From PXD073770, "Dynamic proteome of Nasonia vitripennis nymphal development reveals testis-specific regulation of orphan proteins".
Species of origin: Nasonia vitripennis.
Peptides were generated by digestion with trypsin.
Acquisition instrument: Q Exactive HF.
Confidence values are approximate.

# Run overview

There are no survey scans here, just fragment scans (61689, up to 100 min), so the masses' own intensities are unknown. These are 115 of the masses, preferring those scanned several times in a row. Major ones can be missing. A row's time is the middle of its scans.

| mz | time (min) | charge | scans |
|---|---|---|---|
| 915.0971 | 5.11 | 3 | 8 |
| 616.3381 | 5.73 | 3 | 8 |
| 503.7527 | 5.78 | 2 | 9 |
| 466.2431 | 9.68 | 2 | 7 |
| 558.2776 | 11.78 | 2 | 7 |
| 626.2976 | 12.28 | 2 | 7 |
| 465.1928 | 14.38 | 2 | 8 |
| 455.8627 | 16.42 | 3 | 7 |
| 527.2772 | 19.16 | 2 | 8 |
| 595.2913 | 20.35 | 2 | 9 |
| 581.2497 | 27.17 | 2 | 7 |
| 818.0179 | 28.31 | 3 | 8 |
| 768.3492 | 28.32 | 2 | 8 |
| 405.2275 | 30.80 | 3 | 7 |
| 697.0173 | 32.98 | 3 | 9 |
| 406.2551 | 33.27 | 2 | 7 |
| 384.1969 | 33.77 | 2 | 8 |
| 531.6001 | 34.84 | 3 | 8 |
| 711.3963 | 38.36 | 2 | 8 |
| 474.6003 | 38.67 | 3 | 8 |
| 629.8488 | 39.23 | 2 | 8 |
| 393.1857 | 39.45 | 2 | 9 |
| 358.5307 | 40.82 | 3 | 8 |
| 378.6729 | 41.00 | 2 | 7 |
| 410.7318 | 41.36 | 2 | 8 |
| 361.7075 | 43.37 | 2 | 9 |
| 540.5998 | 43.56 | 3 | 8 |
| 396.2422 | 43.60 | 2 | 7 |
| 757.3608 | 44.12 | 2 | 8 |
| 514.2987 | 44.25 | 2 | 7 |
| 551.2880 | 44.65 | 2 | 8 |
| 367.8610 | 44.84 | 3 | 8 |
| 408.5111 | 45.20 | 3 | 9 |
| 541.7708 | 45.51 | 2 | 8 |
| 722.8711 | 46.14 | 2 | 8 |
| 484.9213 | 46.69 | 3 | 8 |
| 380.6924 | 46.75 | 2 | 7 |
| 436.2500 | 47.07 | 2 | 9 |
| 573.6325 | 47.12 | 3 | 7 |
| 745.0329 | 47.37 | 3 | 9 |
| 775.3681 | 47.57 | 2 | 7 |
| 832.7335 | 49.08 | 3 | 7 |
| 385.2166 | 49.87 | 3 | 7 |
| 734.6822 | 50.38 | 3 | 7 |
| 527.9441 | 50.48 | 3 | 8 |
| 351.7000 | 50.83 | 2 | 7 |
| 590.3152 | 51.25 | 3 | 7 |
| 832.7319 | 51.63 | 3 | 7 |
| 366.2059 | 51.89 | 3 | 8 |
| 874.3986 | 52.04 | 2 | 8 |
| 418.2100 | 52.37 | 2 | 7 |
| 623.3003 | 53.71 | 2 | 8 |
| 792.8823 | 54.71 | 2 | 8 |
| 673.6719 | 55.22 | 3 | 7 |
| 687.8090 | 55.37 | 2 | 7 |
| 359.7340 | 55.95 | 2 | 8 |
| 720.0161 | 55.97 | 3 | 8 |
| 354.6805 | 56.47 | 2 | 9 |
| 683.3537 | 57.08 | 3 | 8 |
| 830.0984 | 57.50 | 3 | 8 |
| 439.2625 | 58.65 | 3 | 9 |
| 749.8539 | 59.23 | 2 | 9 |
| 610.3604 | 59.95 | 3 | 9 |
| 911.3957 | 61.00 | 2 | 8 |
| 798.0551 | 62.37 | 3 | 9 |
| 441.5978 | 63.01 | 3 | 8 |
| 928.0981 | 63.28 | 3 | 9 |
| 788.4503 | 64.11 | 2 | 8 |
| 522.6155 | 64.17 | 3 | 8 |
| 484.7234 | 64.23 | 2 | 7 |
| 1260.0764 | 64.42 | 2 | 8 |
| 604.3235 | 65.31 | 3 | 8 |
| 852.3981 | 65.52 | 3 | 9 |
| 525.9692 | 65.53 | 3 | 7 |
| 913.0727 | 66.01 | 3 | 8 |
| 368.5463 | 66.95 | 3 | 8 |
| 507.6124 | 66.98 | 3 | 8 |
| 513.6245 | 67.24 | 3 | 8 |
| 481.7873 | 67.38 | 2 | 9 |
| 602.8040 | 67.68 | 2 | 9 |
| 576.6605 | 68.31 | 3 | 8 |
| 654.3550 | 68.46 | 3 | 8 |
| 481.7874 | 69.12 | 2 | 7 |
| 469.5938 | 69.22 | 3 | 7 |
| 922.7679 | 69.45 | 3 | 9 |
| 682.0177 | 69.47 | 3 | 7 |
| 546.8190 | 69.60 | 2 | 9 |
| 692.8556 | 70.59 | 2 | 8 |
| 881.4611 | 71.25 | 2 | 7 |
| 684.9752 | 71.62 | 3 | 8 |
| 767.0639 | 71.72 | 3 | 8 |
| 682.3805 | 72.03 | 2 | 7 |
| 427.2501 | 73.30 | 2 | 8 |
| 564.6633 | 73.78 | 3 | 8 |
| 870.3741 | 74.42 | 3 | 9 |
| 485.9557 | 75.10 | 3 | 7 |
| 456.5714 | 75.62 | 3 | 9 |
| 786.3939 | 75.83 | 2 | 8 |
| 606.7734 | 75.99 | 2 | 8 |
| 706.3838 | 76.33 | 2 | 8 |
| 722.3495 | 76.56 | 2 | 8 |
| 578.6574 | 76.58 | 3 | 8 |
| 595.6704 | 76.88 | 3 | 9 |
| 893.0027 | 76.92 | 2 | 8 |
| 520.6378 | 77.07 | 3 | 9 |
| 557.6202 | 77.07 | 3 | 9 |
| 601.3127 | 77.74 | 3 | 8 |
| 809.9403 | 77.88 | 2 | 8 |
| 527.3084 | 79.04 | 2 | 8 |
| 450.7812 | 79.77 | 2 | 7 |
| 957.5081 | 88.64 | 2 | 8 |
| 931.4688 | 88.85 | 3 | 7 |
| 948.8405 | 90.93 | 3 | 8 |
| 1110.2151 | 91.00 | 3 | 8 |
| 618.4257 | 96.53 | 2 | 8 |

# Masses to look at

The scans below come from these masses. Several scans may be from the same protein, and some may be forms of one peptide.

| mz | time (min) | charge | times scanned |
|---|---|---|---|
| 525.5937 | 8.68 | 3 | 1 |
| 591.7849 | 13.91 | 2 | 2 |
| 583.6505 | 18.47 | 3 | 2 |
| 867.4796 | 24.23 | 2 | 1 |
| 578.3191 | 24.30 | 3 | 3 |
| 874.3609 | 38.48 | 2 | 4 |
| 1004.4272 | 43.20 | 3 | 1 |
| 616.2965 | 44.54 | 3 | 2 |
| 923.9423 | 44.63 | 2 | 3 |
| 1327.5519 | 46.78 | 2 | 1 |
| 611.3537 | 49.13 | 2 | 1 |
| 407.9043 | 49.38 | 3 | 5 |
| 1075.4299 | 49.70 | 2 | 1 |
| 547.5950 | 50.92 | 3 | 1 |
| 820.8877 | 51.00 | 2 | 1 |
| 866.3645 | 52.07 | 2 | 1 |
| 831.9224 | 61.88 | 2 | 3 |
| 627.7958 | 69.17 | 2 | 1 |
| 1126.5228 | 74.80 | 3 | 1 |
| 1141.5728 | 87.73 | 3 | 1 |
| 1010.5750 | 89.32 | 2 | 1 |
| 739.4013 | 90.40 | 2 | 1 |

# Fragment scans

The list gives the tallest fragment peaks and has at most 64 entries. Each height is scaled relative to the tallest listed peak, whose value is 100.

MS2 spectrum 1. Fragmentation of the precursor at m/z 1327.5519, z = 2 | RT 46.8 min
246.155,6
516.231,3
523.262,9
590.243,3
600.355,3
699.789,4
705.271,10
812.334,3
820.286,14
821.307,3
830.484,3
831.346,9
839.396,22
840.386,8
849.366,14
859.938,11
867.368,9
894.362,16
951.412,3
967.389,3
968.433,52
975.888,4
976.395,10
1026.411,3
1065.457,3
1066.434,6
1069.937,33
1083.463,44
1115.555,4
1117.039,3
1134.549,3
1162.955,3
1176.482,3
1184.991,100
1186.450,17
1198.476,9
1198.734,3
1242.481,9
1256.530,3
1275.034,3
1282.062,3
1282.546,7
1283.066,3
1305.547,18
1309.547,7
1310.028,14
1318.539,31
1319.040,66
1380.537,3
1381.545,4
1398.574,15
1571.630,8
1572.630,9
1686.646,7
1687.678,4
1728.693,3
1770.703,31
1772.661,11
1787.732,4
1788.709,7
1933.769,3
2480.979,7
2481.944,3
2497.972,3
Call: GLDTESTYPYEAEDDEC[Carbamidomethyl]RYNAR
Est. probability: 99%
Fragment annotation: 246.155 = y2, 523.262 = y4, 839.396 = y6, 968.433 = y7, 1083.463 = y8, 1198.476 = y9, 1398.574 = y11, 699.789 = y11²⁺, 1787.732 = y14, 894.362 = y14²⁺, 975.888 = y15²⁺, 1026.411 = y16²⁺, 1069.937 = y17²⁺, 1184.991 = y19²⁺, 1242.481 = y20²⁺, 516.231 = b5, 867.368 = b8, 1256.530 = b11, 1571.630 = b14, 1686.646 = b15, 1066.434 = b18²⁺, 951.412 = y7-NH3, 1065.457 = y8-H2O, 1380.537 = y11-H2O, 1381.545 = y11-NH3, 1770.703 = y14-NH3, 1933.769 = y15-NH3, 967.389 = y15-NH3²⁺, 1176.482 = y19-NH3²⁺, 849.366 = b8-H2O, 1309.547 = b12-H2O, 1318.539 = prec-H2O²⁺, 1319.040 = prec-NH3²⁺, 590.243 = int(PYEAE), 705.271 = int(PYEAED), 1572.630 = b14 M+1

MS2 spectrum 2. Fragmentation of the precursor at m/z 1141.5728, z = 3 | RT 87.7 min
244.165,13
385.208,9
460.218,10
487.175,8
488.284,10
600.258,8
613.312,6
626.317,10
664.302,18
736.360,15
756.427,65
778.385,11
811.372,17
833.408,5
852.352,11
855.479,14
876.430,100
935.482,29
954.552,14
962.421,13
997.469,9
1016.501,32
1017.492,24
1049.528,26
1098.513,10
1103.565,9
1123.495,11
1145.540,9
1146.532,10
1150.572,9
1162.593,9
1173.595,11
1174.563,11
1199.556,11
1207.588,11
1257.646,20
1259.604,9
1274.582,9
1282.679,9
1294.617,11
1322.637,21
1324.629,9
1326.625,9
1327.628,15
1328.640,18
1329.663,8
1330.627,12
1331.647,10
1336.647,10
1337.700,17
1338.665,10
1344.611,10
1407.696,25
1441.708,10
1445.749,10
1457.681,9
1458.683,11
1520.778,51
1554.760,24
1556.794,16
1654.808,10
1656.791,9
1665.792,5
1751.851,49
Call: NQDEISFQPGDIIIVPPVQNAEPGWMAGEIR as its M+2 isotope
Est. probability: 90%
Fragment annotation: 460.218 = y8²⁺, 1016.501 = y9, 1145.540 = y10, 1330.627 = y12, 1458.683 = y13, 1654.808 = y15, 1751.851 = y16, 876.430 = y16²⁺, 487.175 = b4, 600.258 = b5, 962.421 = b8, 1344.611 = b12, 1457.681 = b13, 1199.556 = y11-NH3

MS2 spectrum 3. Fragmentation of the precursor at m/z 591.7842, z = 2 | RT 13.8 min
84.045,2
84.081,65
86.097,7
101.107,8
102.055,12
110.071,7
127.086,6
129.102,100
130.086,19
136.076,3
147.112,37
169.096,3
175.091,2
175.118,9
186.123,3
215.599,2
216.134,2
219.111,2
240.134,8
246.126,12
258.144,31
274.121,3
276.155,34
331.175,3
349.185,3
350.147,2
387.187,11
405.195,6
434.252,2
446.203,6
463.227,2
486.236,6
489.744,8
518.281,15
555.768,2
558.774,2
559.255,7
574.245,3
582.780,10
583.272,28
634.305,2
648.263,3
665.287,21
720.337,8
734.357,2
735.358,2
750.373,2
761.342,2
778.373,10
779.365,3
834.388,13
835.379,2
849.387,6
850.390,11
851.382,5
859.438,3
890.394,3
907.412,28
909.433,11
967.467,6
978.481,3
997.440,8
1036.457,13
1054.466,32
Call: KGYNSDIEEK
Est. probability: 99%
Fragment annotation: 147.112 = y1, 276.155 = y2, 405.195 = y3, 518.281 = y4, 720.337 = y6, 834.388 = y7, 997.440 = y8, 1054.466 = y9, 186.123 = b2, 349.185 = b3, 463.227 = b4, 665.287 = b6, 778.373 = b7, 907.412 = b8, 1036.457 = b9, 129.102 = y1-H2O, 130.086 = y1-NH3, 258.144 = y2-H2O, 387.187 = y3-H2O, 169.096 = b2-NH3, 331.175 = b3-H2O, 446.203 = b4-NH3, 648.263 = b6-NH3, 761.342 = b7-NH3, 890.394 = b8-NH3, 101.107 = a1, 750.373 = a7, 582.780 = prec-H2O²⁺, 583.272 = prec-NH3²⁺, 84.045 = immonium E-H2O, 84.081 = immonium K-NH3, 86.097 = immonium L/I, 102.055 = immonium E, 136.076 = immonium Y

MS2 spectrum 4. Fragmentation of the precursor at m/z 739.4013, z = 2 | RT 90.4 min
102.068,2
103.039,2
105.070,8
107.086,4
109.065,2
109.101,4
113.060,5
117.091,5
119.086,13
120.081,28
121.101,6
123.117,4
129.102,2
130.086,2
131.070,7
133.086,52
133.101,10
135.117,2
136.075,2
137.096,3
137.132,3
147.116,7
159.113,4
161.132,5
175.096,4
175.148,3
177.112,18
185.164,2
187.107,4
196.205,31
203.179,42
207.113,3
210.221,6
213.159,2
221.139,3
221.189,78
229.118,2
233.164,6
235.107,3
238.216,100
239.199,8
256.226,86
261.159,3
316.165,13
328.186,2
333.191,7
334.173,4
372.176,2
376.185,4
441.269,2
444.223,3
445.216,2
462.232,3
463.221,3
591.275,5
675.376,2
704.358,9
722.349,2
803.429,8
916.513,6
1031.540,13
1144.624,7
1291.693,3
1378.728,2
Call: VSFLDLVLEEWK
Est. probability: 99%
Fragment annotation: 333.191 = y2, 462.232 = y3, 591.275 = y4, 704.358 = y5, 803.429 = y6, 916.513 = y7, 1031.540 = y8, 1144.624 = y9, 1291.693 = y10, 1378.728 = y11, 187.107 = b2, 334.173 = b3, 675.376 = b6, 129.102 = y1-H2O, 130.086 = y1-NH3, 444.223 = y3-H2O, 316.165 = b3-H2O, 159.113 = a2, 120.081 = immonium F

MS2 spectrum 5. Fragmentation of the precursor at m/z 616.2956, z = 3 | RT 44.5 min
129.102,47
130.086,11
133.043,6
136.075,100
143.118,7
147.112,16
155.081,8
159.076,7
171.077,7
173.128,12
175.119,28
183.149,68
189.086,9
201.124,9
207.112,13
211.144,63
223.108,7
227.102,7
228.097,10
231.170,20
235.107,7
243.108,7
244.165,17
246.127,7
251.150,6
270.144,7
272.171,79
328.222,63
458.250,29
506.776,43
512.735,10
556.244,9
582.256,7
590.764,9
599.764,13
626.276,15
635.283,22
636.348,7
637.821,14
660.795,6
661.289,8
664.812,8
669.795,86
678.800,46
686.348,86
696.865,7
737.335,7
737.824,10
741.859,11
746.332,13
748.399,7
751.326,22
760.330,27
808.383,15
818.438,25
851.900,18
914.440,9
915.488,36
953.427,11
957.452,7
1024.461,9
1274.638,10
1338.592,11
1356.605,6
Call: NKENHC[Carbamidomethyl]GIASSASYPLV
Est. probability: 98%
Fragment annotation: 231.170 = y2, 328.222 = y3, 953.427 = b8, 1024.461 = b9, 512.735 = b9²⁺, 556.244 = b10²⁺, 599.764 = b11²⁺, 635.283 = b12²⁺, 1356.605 = b13, 678.800 = b13²⁺, 760.330 = b14²⁺, 235.107 = b4-NH3²⁺, 590.764 = b11-H2O²⁺, 626.276 = b12-H2O²⁺, 1338.592 = b13-H2O, 669.795 = b13-H2O²⁺, 751.326 = b14-H2O²⁺, 133.043 = immonium C(cam), 136.075 = immonium Y

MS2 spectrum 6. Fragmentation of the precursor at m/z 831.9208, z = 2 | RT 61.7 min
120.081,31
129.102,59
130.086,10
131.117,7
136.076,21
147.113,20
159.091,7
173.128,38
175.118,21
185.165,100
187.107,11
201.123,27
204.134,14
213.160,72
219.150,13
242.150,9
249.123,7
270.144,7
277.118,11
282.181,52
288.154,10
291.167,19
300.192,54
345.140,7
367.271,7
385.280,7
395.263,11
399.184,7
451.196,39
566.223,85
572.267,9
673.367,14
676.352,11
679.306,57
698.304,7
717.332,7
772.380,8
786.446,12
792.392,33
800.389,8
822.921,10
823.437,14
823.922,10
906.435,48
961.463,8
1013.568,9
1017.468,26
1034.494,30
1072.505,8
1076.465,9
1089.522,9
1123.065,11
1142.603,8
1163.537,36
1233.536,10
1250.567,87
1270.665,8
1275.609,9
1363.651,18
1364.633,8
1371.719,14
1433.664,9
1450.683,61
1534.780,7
Call: LVSLSEQNLIDC[Carbamidomethyl]SGK
Est. probability: 99%
Fragment annotation: 147.113 = y1, 204.134 = y2, 291.167 = y3, 451.196 = y4, 566.223 = y5, 679.306 = y6, 792.392 = y7, 906.435 = y8, 1034.494 = y9, 1163.537 = y10, 1250.567 = y11, 1363.651 = y12, 1450.683 = y13, 213.160 = b2, 300.192 = b3, 129.102 = y1-H2O, 130.086 = y1-NH3, 187.107 = y2-NH3, 1017.468 = y9-NH3, 1233.536 = y11-NH3, 1433.664 = y13-NH3, 717.332 = y13-NH3²⁺, 282.181 = b3-H2O, 395.263 = b4-H2O, 185.165 = a2, 822.921 = prec-H2O²⁺, 173.128 = int(SL-CO), 201.123 = int(SL), 270.144 = int(SLS-H2O), 288.154 = int(SLS), 345.140 = int(SEQ)

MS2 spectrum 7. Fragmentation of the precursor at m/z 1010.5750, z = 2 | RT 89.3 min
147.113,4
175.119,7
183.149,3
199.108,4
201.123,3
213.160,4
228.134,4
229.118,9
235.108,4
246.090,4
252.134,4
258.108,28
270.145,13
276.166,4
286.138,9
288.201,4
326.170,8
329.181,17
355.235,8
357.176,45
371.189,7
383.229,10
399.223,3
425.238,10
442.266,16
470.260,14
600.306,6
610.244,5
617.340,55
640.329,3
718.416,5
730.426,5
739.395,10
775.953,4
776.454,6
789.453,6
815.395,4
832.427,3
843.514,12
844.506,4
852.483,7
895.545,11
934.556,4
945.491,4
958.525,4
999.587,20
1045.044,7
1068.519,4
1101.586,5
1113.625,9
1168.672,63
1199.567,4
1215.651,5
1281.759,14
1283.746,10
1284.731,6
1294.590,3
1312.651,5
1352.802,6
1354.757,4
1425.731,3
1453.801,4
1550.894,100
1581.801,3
Call: AGEVIPTALPLDLIPPTFR
Est. probability: 99%
Fragment annotation: 175.119 = y1, 617.340 = y5, 730.426 = y6, 843.514 = y7, 958.525 = y8, 1168.672 = y10, 1281.759 = y11, 1352.802 = y12, 1550.894 = y14, 775.953 = y14²⁺, 258.108 = b3, 357.176 = b4, 470.260 = b5, 739.395 = b8, 852.483 = b9, 600.306 = y5-NH3, 718.416 = y13-H2O²⁺, 329.181 = a4, 442.266 = a5, 199.108 = int(PT), 201.123 = int(EV-CO), 213.160 = int(VI), 229.118 = int(EV), 252.134 = int(PTA-H2O), 270.145 = int(PTA), 286.138 = int(GEV), 326.170 = int(PLD), 383.229 = int(IPTA), 399.223 = int(GEVI), 776.454 = y14²⁺ M+1

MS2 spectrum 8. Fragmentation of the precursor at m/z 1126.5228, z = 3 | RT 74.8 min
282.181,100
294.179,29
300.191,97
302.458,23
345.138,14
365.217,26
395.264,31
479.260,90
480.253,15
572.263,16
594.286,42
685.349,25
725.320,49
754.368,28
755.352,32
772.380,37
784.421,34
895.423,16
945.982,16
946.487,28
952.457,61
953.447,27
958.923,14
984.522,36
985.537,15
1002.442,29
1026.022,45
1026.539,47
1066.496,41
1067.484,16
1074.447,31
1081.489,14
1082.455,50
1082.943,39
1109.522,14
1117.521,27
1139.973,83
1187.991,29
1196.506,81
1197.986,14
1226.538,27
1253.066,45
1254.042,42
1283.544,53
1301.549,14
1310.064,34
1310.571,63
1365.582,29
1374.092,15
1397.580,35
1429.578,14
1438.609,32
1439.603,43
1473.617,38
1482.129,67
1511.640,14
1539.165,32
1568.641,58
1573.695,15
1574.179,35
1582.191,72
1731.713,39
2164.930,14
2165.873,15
Call: LVSLSEQNLIDC[Carbamidomethyl]SGKYGNNGC[Carbamidomethyl]NGGLMDNAFK as its M+2 isotope
Est. probability: 99%
Fragment annotation: 294.179 = y2, 365.217 = y3, 479.260 = y4, 594.286 = y5, 725.320 = y6, 895.423 = y8, 952.457 = y9, 1066.496 = y10, 1226.538 = y11, 1283.544 = y12, 1397.580 = y13, 1511.640 = y14, 1568.641 = y15, 1731.713 = y16, 958.923 = y18²⁺, 1002.442 = y19²⁺, 1082.455 = y20²⁺, 1139.973 = y21²⁺, 1196.506 = y22²⁺, 1253.066 = y23²⁺, 1310.064 = y24²⁺, 1374.092 = y25²⁺, 1438.609 = y26²⁺, 1482.129 = y27²⁺, 1582.191 = y29²⁺, 300.191 = b3, 984.522 = b9, 1187.991 = y22-NH3²⁺, 1301.549 = y24-NH3²⁺, 1365.582 = y25-NH3²⁺, 1473.617 = y27-NH3²⁺, 1573.695 = y29-NH3²⁺, 282.181 = b3-H2O, 395.264 = b4-H2O, 345.138 = int(SEQ), 1310.571 = y24²⁺ M+1

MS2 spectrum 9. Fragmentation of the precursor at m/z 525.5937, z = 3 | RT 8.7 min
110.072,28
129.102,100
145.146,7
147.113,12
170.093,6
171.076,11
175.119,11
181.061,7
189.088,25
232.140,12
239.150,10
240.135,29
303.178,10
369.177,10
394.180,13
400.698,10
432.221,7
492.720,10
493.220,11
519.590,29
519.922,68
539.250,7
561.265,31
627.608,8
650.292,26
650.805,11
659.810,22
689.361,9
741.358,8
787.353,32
Call: QKEIEEEKEEQR
Est. probability: 99%
Fragment annotation: 175.119 = y1, 303.178 = y2, 432.221 = y3, 561.265 = y4, 689.361 = y5, 659.810 = y10²⁺, 400.698 = y6-H2O²⁺, 650.805 = y10-H2O²⁺, 239.150 = b2-H2O, 240.135 = b2-NH3, 369.177 = b3-NH3, 519.590 = prec-H2O³⁺, 519.922 = prec-NH3³⁺

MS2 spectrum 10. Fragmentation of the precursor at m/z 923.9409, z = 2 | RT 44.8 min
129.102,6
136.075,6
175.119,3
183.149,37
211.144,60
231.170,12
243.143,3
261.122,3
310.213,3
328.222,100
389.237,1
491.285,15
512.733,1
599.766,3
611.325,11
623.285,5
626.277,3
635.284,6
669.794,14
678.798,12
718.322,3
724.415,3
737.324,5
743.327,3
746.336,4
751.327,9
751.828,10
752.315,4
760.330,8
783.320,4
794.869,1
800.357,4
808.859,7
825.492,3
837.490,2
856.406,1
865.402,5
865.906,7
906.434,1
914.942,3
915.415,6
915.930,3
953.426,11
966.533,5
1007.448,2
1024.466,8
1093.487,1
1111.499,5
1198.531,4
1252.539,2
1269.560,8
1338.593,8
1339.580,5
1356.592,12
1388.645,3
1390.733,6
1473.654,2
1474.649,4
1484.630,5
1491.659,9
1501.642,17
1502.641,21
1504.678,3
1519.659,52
Same neutral mass as scan 5, in a different charge state and at about the same time. Shared peaks include that scan's b9²⁺, b11²⁺, b12²⁺, b13, b13²⁺, b14²⁺, y2 and y3.
Call: NKENHC[Carbamidomethyl]GIASSASYPLV
Est. probability: 99%
Fragment annotation: 231.170 = y2, 328.222 = y3, 491.285 = y4, 243.143 = b2, 623.285 = b5, 783.320 = b6, 953.426 = b8, 1024.466 = b9, 512.733 = b9²⁺, 1111.499 = b10, 1198.531 = b11, 599.766 = b11²⁺, 1269.560 = b12, 635.284 = b12²⁺, 1356.592 = b13, 678.798 = b13²⁺, 1519.659 = b14, 760.330 = b14²⁺, 808.859 = b15²⁺, 865.402 = b16²⁺, 310.213 = y3-H2O, 1007.448 = b9-NH3, 1093.487 = b10-H2O, 1252.539 = b12-NH3, 626.277 = b12-H2O²⁺, 1338.593 = b13-H2O, 1339.580 = b13-NH3, 669.794 = b13-H2O²⁺, 1501.642 = b14-H2O, 1502.641 = b14-NH3, 751.327 = b14-H2O²⁺, 751.828 = b14-NH3²⁺, 856.406 = b16-H2O²⁺, 1491.659 = a14, 914.942 = prec-H2O²⁺, 915.415 = prec-NH3²⁺, 183.149 = int(PL-CO), 211.144 = int(PL), 261.122 = int(YP), 136.075 = immonium Y, 865.906 = b16²⁺ M+1
Likely interfering peptide: TNQNPNNVEILPNQPR (2+), giving 175.119 = y1, 611.325 = y5, 837.490 = y7, 966.533 = y8, 1390.733 = y12

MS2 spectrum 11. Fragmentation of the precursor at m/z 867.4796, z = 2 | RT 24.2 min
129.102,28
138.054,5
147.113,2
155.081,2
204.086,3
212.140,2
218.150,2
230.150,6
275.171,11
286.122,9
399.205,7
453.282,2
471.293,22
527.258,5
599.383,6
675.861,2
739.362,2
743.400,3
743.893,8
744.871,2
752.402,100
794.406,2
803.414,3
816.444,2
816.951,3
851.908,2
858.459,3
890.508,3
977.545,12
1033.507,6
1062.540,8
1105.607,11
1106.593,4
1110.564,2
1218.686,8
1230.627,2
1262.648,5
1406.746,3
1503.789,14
Call: TKPGMLQSYQKPVGAK as its M+1 isotope
Est. probability: 99%
Fragment annotation: 147.113 = y1, 218.150 = y2, 275.171 = y3, 471.293 = y5, 599.383 = y6, 890.508 = y8, 977.545 = y9, 1105.607 = y10, 1218.686 = y11, 1406.746 = y13, 1503.789 = y14, 752.402 = y14²⁺, 816.444 = y15²⁺, 230.150 = b2, 1262.648 = b11, 129.102 = y1-H2O, 743.400 = y14-H2O²⁺, 743.893 = y14-NH3²⁺, 212.140 = b2-H2O, 858.459 = prec-NH3²⁺, 155.081 = int(PG), 286.122 = int(PGM), 399.205 = int(PGML), 453.282 = int(QKPV), 816.951 = y15²⁺ M+1

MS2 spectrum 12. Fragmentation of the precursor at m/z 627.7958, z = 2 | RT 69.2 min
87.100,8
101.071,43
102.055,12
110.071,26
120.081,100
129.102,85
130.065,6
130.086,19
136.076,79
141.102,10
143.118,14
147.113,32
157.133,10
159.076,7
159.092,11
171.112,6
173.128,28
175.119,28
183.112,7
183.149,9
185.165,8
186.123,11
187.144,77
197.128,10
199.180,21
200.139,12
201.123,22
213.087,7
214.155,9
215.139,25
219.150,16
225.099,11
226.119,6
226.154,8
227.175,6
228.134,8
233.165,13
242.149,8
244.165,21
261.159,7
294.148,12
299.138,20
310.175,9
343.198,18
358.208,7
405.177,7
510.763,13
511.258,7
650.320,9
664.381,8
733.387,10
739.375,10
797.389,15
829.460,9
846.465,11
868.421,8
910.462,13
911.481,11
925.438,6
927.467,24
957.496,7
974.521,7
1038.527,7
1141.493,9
Call: no confident match

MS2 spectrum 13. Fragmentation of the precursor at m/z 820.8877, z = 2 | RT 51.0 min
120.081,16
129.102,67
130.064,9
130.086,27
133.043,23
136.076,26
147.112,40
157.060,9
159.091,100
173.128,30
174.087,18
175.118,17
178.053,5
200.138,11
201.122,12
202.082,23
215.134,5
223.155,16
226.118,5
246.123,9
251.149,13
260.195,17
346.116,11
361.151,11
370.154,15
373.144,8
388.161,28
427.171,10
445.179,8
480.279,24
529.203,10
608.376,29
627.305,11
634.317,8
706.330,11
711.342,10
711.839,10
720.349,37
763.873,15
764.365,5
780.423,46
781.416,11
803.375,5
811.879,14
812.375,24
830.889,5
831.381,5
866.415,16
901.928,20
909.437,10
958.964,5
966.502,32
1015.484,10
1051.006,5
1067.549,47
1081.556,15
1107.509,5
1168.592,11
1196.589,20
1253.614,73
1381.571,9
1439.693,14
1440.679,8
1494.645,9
Call: NSWGETWGDKGYIK
Est. probability: 99%
Fragment annotation: 147.112 = y1, 260.195 = y2, 480.279 = y4, 608.376 = y5, 780.423 = y7, 966.502 = y8, 1067.549 = y9, 1196.589 = y10, 1253.614 = y11, 627.305 = y11²⁺, 1439.693 = y12, 720.349 = y12²⁺, 202.082 = b2, 388.161 = b3, 445.179 = b4, 1381.571 = b12, 129.102 = y1-H2O, 130.086 = y1-NH3, 711.342 = y12-H2O²⁺, 711.839 = y12-NH3²⁺, 370.154 = b3-H2O, 427.171 = b4-H2O, 174.087 = a2, 811.879 = prec-H2O²⁺, 812.375 = prec-NH3²⁺, 136.076 = immonium Y, 159.091 = immonium W

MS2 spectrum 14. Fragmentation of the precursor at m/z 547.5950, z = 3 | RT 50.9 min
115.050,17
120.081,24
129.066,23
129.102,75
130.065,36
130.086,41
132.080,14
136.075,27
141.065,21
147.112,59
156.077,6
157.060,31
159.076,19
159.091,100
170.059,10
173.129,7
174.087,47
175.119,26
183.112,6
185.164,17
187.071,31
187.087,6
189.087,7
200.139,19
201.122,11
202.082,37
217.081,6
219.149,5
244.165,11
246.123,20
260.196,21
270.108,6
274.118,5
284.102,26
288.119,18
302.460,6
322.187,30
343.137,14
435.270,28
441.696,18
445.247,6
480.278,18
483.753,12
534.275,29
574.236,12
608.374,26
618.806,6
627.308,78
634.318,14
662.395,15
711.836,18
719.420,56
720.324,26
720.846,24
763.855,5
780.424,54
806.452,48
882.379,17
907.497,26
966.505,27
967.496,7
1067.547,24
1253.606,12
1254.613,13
Same neutral mass as scan 13, in a different charge state and at about the same time. The peaks in common include scan 13's y2, y4, y5, y7, y8, y9, y11 and y11²⁺.
Call: NSWGETWGDKGYIK
Est. probability: 99%
Fragment annotation: 147.112 = y1, 260.196 = y2, 480.278 = y4, 608.374 = y5, 780.424 = y7, 966.505 = y8, 483.753 = y8²⁺, 1067.547 = y9, 534.275 = y9²⁺, 1253.606 = y11, 627.308 = y11²⁺, 763.855 = y13²⁺, 202.082 = b2, 129.102 = y1-H2O, 130.086 = y1-NH3, 618.806 = y11-NH3²⁺, 711.836 = y12-NH3²⁺, 174.087 = a2, 246.123 = int(SW-CO), 274.118 = int(SW), 136.075 = immonium Y, 159.091 = immonium W, 1254.613 = y11 M+1
Likely interfering peptide: ADTSGNLIFR (2+), giving 175.119 = y1, 187.071 = b2, 288.119 = b3, 322.187 = y2, 435.270 = y3, 662.395 = y5, 719.420 = y6, 806.452 = y7, 907.497 = y8

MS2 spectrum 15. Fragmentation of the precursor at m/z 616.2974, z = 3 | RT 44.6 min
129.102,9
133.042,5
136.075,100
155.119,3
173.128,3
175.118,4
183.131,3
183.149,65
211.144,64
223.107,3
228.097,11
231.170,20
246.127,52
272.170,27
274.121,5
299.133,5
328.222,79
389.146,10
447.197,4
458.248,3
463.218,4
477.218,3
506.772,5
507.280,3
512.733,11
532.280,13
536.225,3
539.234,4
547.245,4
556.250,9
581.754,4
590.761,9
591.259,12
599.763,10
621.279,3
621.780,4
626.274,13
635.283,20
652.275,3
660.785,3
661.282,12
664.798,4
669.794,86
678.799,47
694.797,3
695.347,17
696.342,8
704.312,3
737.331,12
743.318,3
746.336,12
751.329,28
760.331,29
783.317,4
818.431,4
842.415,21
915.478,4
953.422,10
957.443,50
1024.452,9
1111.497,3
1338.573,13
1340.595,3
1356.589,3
The same neutral mass as scan 10, in a different charge state and at about the same time. Recurring here: that scan's b10, b11²⁺, b12²⁺, b13, b13²⁺, b14²⁺, y2 and y3.
Call: NKENHC[Carbamidomethyl]GIASSASYPLV
Est. probability: 99%
Fragment annotation: 231.170 = y2, 328.222 = y3, 783.317 = b6, 953.422 = b8, 477.218 = b8²⁺, 1024.452 = b9, 512.733 = b9²⁺, 1111.497 = b10, 556.250 = b10²⁺, 599.763 = b11²⁺, 635.283 = b12²⁺, 1356.589 = b13, 678.799 = b13²⁺, 760.331 = b14²⁺, 547.245 = b10-H2O²⁺, 590.761 = b11-H2O²⁺, 626.274 = b12-H2O²⁺, 1338.573 = b13-H2O, 669.794 = b13-H2O²⁺, 751.329 = b14-H2O²⁺, 183.149 = int(PL-CO), 211.144 = int(PL), 133.042 = immonium C(cam), 136.075 = immonium Y, 591.259 = b11-H2O²⁺ M+1
Likely interfering peptide: C[Carbamidomethyl]IDFYTQQR (2+), giving 175.118 = y1, 274.121 = b2, 389.146 = b3, 532.280 = y4, 695.347 = y5, 842.415 = y6, 957.443 = y7

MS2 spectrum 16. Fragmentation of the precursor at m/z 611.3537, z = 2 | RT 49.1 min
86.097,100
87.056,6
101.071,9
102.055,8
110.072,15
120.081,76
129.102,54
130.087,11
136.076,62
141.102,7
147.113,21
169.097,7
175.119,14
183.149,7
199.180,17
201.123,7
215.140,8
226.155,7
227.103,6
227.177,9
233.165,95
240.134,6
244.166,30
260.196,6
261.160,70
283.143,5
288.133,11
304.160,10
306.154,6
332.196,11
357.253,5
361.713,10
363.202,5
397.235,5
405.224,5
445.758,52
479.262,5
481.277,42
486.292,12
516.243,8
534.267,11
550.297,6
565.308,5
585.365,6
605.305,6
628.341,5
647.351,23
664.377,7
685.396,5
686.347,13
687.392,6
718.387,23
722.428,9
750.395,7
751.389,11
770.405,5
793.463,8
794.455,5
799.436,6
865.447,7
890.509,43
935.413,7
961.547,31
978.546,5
Call: FIAPAHVELPK
Est. probability: 99%
Fragment annotation: 147.113 = y1, 244.166 = y2, 357.253 = y3, 486.292 = y4, 585.365 = y5, 361.713 = y6²⁺, 793.463 = y7, 397.235 = y7²⁺, 890.509 = y8, 445.758 = y8²⁺, 961.547 = y9, 481.277 = y9²⁺, 261.160 = b2, 332.196 = b3, 978.546 = b9, 129.102 = y1-H2O, 130.087 = y1-NH3, 226.155 = y2-H2O, 233.165 = a2, 141.102 = int(AP-CO), 169.097 = int(AP), 240.134 = int(APA), 306.154 = int(PAH), 405.224 = int(PAHV), 479.262 = int(HVEL), 534.267 = int(PAHVE), 647.351 = int(PAHVEL), 86.097 = immonium L/I, 102.055 = immonium E, 110.072 = immonium H, 120.081 = immonium F

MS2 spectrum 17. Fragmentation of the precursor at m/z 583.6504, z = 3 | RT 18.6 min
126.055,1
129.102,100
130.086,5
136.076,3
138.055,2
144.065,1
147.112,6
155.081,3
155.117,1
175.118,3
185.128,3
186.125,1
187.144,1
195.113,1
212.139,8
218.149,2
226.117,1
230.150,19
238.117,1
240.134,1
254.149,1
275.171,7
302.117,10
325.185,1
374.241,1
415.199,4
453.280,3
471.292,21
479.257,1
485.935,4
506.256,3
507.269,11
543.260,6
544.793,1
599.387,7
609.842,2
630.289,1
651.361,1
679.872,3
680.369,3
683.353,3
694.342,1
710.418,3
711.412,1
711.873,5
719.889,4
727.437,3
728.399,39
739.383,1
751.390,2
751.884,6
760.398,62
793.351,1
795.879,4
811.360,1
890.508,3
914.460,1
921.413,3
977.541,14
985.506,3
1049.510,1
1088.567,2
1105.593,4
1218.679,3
Call: TKPGM[Oxidation]LQSYQKPVGAK
Est. probability: 99%
Fragment annotation: 147.112 = y1, 218.149 = y2, 275.171 = y3, 374.241 = y4, 471.292 = y5, 599.387 = y6, 727.437 = y7, 890.508 = y8, 977.541 = y9, 1105.593 = y10, 1218.679 = y11, 609.842 = y11²⁺, 683.353 = y12²⁺, 711.873 = y13²⁺, 760.398 = y14²⁺, 507.269 = y14³⁺, 230.150 = b2, 129.102 = y1-H2O, 130.086 = y1-NH3, 710.418 = y7-NH3, 1088.567 = y10-NH3, 544.793 = y10-NH3²⁺, 651.361 = y12-CH4SO²⁺, 679.872 = y13-CH4SO²⁺, 728.399 = y14-CH4SO²⁺, 751.390 = y14-H2O²⁺, 751.884 = y14-NH3²⁺, 212.139 = b2-H2O, 155.081 = int(PG), 254.149 = int(PVG), 302.117 = int(PGM[Oxidation]), 325.185 = int(PVGA), 415.199 = int(PGM[Oxidation]L), 453.280 = int(QKPV), 543.260 = int(PGM[Oxidation]LQ), 630.289 = int(PGM[Oxidation]LQS), 136.076 = immonium Y, 680.369 = y13-CH4SO²⁺ M+1

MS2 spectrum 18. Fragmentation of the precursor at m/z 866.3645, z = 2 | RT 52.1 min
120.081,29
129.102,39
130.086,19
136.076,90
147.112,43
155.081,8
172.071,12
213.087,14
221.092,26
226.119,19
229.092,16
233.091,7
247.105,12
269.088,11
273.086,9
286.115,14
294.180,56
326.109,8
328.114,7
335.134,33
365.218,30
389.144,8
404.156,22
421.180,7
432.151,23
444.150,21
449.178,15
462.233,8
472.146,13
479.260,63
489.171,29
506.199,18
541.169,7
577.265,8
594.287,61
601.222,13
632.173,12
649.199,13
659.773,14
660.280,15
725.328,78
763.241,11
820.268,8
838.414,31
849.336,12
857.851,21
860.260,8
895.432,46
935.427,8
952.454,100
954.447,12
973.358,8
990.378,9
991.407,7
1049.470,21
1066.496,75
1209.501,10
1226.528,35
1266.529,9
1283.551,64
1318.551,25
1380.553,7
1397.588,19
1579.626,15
Call: YGNNGC[Carbamidomethyl]NGGLMDNAFK
Est. probability: 99%
Fragment annotation: 147.112 = y1, 294.180 = y2, 365.218 = y3, 479.260 = y4, 594.287 = y5, 725.328 = y6, 838.414 = y7, 895.432 = y8, 952.454 = y9, 1066.496 = y10, 1226.528 = y11, 1283.551 = y12, 1397.588 = y13, 221.092 = b2, 335.134 = b3, 449.178 = b4, 506.199 = b5, 129.102 = y1-H2O, 130.086 = y1-NH3, 462.233 = y4-NH3, 577.265 = y5-NH3, 935.427 = y9-NH3, 1049.470 = y10-NH3, 1209.501 = y11-NH3, 1266.529 = y12-NH3, 1380.553 = y13-NH3, 432.151 = b4-NH3, 489.171 = b5-NH3, 649.199 = b6-NH3, 763.241 = b7-NH3, 820.268 = b8-NH3, 990.378 = b10-NH3, 421.180 = a4, 857.851 = prec-NH3²⁺, 172.071 = int(GN), 229.092 = int(NN), 286.115 = int(GNN), 120.081 = immonium F, 136.076 = immonium Y

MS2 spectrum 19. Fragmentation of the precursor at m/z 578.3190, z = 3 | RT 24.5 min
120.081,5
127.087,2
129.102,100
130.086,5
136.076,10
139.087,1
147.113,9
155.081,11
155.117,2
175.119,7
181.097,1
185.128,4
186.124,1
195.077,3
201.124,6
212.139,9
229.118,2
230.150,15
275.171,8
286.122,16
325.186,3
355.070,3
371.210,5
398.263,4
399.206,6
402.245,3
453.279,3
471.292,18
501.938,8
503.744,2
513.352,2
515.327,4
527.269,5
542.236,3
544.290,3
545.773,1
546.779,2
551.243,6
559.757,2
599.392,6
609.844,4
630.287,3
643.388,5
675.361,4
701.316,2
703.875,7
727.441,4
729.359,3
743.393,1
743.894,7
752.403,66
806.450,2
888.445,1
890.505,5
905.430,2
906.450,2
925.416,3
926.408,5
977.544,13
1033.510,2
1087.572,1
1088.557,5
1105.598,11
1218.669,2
Against scan 17, this peptide measures about 15.99 Da lighter. Shared peaks include that scan's y3, y5, y6, y7, y8, y9, y10 and y11²⁺. Shifted by that mass, divided by the ion's charge: that scan's y12²⁺ to 675.361, y13²⁺ to 703.875, y14²⁺ to 752.403, y14³⁺ to 501.938.
Call: TKPGMLQSYQKPVGAK
Est. probability: 99%
Fragment annotation: 147.113 = y1, 275.171 = y3, 471.292 = y5, 599.392 = y6, 727.441 = y7, 890.505 = y8, 977.544 = y9, 1105.598 = y10, 609.844 = y11²⁺, 675.361 = y12²⁺, 703.875 = y13²⁺, 752.403 = y14²⁺, 501.938 = y14³⁺, 230.150 = b2, 129.102 = y1-H2O, 130.086 = y1-NH3, 201.124 = y2-NH3, 743.393 = y14-H2O²⁺, 743.894 = y14-NH3²⁺, 212.139 = b2-H2O, 127.087 = int(PG-CO), 155.081 = int(PG), 286.122 = int(PGM), 325.186 = int(PVGA), 399.206 = int(PGML), 453.279 = int(QKPV), 136.076 = immonium Y

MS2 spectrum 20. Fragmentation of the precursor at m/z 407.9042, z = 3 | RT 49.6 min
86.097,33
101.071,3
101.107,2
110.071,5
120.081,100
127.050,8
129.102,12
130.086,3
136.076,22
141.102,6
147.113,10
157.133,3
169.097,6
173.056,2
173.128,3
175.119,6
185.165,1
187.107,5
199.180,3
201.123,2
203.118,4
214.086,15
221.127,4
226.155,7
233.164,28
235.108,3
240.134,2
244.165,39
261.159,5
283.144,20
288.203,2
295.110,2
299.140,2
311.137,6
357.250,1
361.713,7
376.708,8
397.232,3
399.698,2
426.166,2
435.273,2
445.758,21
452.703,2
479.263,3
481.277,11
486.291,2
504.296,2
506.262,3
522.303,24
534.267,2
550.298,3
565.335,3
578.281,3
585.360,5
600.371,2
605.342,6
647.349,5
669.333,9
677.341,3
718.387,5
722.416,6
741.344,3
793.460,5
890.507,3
Same neutral mass as scan 16, in a different charge state and at about the same time. Shared peaks include scan 16's y4, y5, y6²⁺, y7, y7²⁺, y8, y8²⁺ and y9²⁺.
Call: FIAPAHVELPK
Est. probability: 99%
Fragment annotation: 147.113 = y1, 244.165 = y2, 357.250 = y3, 486.291 = y4, 585.360 = y5, 722.416 = y6, 361.713 = y6²⁺, 793.460 = y7, 397.232 = y7²⁺, 890.507 = y8, 445.758 = y8²⁺, 481.277 = y9²⁺, 261.159 = b2, 129.102 = y1-H2O, 130.086 = y1-NH3, 226.155 = y2-H2O, 233.164 = a2, 141.102 = int(AP-CO), 169.097 = int(AP), 240.134 = int(APA), 479.263 = int(HVEL), 534.267 = int(PAHVE), 647.349 = int(PAHVEL), 86.097 = immonium L/I, 101.107 = immonium K, 110.071 = immonium H, 120.081 = immonium F

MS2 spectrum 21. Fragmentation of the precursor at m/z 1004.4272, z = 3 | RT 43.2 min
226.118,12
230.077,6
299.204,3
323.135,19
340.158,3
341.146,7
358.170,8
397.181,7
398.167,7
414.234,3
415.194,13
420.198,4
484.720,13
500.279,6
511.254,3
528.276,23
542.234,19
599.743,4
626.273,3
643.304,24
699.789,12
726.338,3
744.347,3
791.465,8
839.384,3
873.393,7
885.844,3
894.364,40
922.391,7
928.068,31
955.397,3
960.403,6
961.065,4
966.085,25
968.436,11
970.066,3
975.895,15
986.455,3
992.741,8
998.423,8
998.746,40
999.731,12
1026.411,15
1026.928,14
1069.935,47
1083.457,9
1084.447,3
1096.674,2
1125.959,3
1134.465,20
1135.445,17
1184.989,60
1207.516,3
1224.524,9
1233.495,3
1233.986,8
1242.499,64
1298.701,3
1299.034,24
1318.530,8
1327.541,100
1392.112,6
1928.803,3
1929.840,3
Against scan 1, the neutral mass is about 357.17 Da heavier. Shared peaks include scan 1's y8, y11²⁺, y14²⁺, y15²⁺, y16²⁺, y17²⁺, y19²⁺ and y20²⁺. Shifted by that mass: scan 1's b5 to 873.393 (b8 here), b8 to 1224.524 (b11 here), b14 to 1928.803 (b17 here).
Call: DNKGLDTESTYPYEAEDDEC[Carbamidomethyl]RYNAR
Est. probability: 99%
Fragment annotation: 839.384 = y6, 420.198 = y6²⁺, 968.436 = y7, 484.720 = y7²⁺, 1083.457 = y8, 542.234 = y8²⁺, 599.743 = y9²⁺, 1327.541 = y10, 699.789 = y11²⁺, 894.364 = y14²⁺, 975.895 = y15²⁺, 1026.411 = y16²⁺, 1069.935 = y17²⁺, 1134.465 = y18²⁺, 1184.989 = y19²⁺, 1242.499 = y20²⁺, 1299.034 = y21²⁺, 928.068 = y23³⁺, 966.085 = y24³⁺, 230.077 = b2, 358.170 = b3, 415.194 = b4, 528.276 = b5, 643.304 = b6, 744.347 = b7, 873.393 = b8, 1224.524 = b11, 1928.803 = b17, 885.844 = y14-NH3²⁺, 1125.959 = y18-NH3²⁺, 1233.495 = y20-H2O²⁺, 1233.986 = y20-NH3²⁺, 1318.530 = y22-H2O²⁺, 340.158 = b3-H2O, 341.146 = b3-NH3, 397.181 = b4-H2O, 398.167 = b4-NH3, 511.254 = b5-NH3, 626.273 = b6-NH3, 726.338 = b7-H2O, 1207.516 = b11-NH3, 500.279 = a5, 998.423 = prec-H2O³⁺, 998.746 = prec-NH3³⁺, 299.204 = int(KGL), 414.234 = int(KGLD)

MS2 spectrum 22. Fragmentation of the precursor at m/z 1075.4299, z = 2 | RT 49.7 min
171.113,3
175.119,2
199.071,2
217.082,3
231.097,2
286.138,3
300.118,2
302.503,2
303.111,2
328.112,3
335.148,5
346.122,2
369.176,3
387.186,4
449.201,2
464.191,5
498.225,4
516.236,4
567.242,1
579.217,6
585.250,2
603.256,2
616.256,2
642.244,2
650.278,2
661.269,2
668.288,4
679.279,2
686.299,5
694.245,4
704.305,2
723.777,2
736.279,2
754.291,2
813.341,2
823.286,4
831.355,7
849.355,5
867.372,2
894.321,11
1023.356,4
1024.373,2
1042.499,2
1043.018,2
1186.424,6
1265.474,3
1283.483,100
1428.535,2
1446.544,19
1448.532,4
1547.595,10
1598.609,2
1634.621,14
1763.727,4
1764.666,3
Against scan 1, this peptide measures about 504.24 Da lighter. Shared peaks include that scan's b8. Moved by the same mass: scan 1's y6 to 335.148 (y2 here), y7 to 464.191 (y3 here), y8 to 579.217 (y4 here), y9 to 694.245 (y5 here), y11 to 894.321 (y7 here).
Call: GLDTESTYPYEAEDDEC[Carbamidomethyl]R
Est. probability: 99%
Fragment annotation: 175.119 = y1, 335.148 = y2, 464.191 = y3, 579.217 = y4, 694.245 = y5, 823.286 = y6, 894.321 = y7, 1023.356 = y8, 1186.424 = y9, 1283.483 = y10, 642.244 = y10²⁺, 1446.544 = y11, 723.777 = y11²⁺, 1547.595 = y12, 1634.621 = y13, 171.113 = b2, 286.138 = b3, 387.186 = b4, 603.256 = b6, 704.305 = b7, 867.372 = b8, 1265.474 = y10-H2O, 1428.535 = y11-H2O, 369.176 = b4-H2O, 498.225 = b5-H2O, 585.250 = b6-H2O, 686.299 = b7-H2O, 849.355 = b8-H2O, 199.071 = int(DT-H2O), 217.082 = int(DT), 231.097 = int(TE), 328.112 = int(DTE-H2O), 346.122 = int(DTE), 449.201 = int(STYP)

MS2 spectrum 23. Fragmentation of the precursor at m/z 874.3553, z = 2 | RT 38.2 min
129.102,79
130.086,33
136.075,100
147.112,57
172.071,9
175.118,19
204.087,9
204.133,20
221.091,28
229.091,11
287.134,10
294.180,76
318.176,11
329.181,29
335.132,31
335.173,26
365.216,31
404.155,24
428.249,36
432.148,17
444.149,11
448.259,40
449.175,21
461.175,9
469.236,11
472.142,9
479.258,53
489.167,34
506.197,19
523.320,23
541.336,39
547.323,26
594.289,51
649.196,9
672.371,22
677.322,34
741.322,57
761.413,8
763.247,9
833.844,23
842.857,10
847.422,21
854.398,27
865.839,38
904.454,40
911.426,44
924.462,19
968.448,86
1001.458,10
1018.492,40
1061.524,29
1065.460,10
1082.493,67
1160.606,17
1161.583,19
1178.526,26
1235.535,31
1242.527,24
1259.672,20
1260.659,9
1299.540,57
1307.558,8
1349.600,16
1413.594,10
Compared with scan 18, this peptide measures about 15.98 Da heavier. Shared peaks include that scan's b3, b4, b5, y1, y2, y3, y4 and y5. Moved by the same mass: that scan's y6 to 741.322, y7 to 854.398, y8 to 911.426, y9 to 968.448, y10 to 1082.493.
Call: YGNNGC[Carbamidomethyl]NGGLM[Oxidation]DNAFK
Est. probability: 90%
Fragment annotation: 147.112 = y1, 294.180 = y2, 365.216 = y3, 479.258 = y4, 594.289 = y5, 741.322 = y6, 854.398 = y7, 911.426 = y8, 968.448 = y9, 1082.493 = y10, 1242.527 = y11, 1299.540 = y12, 1413.594 = y13, 221.091 = b2, 335.132 = b3, 449.175 = b4, 506.197 = b5, 129.102 = y1-H2O, 130.086 = y1-NH3, 677.322 = y6-CH4SO, 847.422 = y8-CH4SO, 904.454 = y9-CH4SO, 1018.492 = y10-CH4SO, 1065.460 = y10-NH3, 1178.526 = y11-CH4SO, 1235.535 = y12-CH4SO, 432.148 = b4-NH3, 489.167 = b5-NH3, 649.196 = b6-NH3, 763.247 = b7-NH3, 865.839 = prec-NH3²⁺, 172.071 = int(GN), 229.091 = int(NN), 136.075 = immonium Y
Likely interfering peptide: TGQTVVVHYTGTLANGK (2+), giving 204.133 = y2, 287.134 = b3, 318.176 = y3, 761.413 = y8, 1160.606 = y11, 1259.672 = y12

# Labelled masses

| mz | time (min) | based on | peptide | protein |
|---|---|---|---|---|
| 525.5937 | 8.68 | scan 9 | QKEIEEEKEEQR | Intersectin-1 (A0A7M7QKQ7) |
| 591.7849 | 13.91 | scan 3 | KGYNSDIEEK | Cathepsin L (A0A7M7QEV7) |
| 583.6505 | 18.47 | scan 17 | TKPGM[Oxidation]LQSYQKPVGAK | Cathepsin L (A0A7M7QEV7) |
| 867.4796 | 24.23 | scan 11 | TKPGMLQSYQKPVGAK as its M+1 isotope | Cathepsin L (A0A7M7QEV7) |
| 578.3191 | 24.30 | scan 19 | TKPGMLQSYQKPVGAK | Cathepsin L (A0A7M7QEV7) |
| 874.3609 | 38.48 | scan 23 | YGNNGC[Carbamidomethyl]NGGLM[Oxidation]DNAFK | Cathepsin L (A0A7M7QEV7) |
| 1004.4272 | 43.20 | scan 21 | DNKGLDTESTYPYEAEDDEC[Carbamidomethyl]RYNAR | Cathepsin L (A0A7M7QEV7) |
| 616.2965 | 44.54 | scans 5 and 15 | NKENHC[Carbamidomethyl]GIASSASYPLV | Cathepsin L (A0A7M7QEV7) |
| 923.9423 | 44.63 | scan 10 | NKENHC[Carbamidomethyl]GIASSASYPLV | Cathepsin L (A0A7M7QEV7) |
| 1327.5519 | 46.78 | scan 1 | GLDTESTYPYEAEDDEC[Carbamidomethyl]RYNAR | Cathepsin L (A0A7M7QEV7) |
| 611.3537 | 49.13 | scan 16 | FIAPAHVELPK | Cathepsin L (A0A7M7QEV7) |
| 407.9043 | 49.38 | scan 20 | FIAPAHVELPK | Cathepsin L (A0A7M7QEV7) |
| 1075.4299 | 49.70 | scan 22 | GLDTESTYPYEAEDDEC[Carbamidomethyl]R | Cathepsin L (A0A7M7QEV7) |
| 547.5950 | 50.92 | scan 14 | NSWGETWGDKGYIK | Cathepsin L (A0A7M7QEV7) |
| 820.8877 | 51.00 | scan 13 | NSWGETWGDKGYIK | Cathepsin L (A0A7M7QEV7) |
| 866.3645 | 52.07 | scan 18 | YGNNGC[Carbamidomethyl]NGGLMDNAFK | Cathepsin L (A0A7M7QEV7) |
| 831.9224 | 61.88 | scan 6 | LVSLSEQNLIDC[Carbamidomethyl]SGK | Cathepsin L (A0A7M7QEV7) |
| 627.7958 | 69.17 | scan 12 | not assigned | - |
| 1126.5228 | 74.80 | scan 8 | LVSLSEQNLIDC[Carbamidomethyl]SGKYGNNGC[Carbamidomethyl]NGGLMDNAFK as its M+2 isotope | Cathepsin L (A0A7M7QEV7) |
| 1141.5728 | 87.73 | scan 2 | NQDEISFQPGDIIIVPPVQNAEPGWMAGEIR as its M+2 isotope | Intersectin-1 (A0A7M7QKQ7) |
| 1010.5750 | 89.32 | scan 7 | AGEVIPTALPLDLIPPTFR | Intersectin-1 (A0A7M7QKQ7) |
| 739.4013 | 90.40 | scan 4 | VSFLDLVLEEWK | Cathepsin L (A0A7M7QEV7) |

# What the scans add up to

- Scans 1, 3, 4, 5, 6, 8, 10, 11, 13, 14, 15, 16, 17, 18, 19, 20, 21, 22 and 23: 12 peptides of Cathepsin L (A0A7M7QEV7). These scans cover residues 18-29, 37-46, 98-124, 166-196, 200-224, 306-319 and 323-339 of its 339 residues.
- Scans 2, 7 and 9: 3 peptides of Intersectin-1 (A0A7M7QKQ7). These scans cover residues 501-519, 612-623 and 889-919 of its 1874 residues.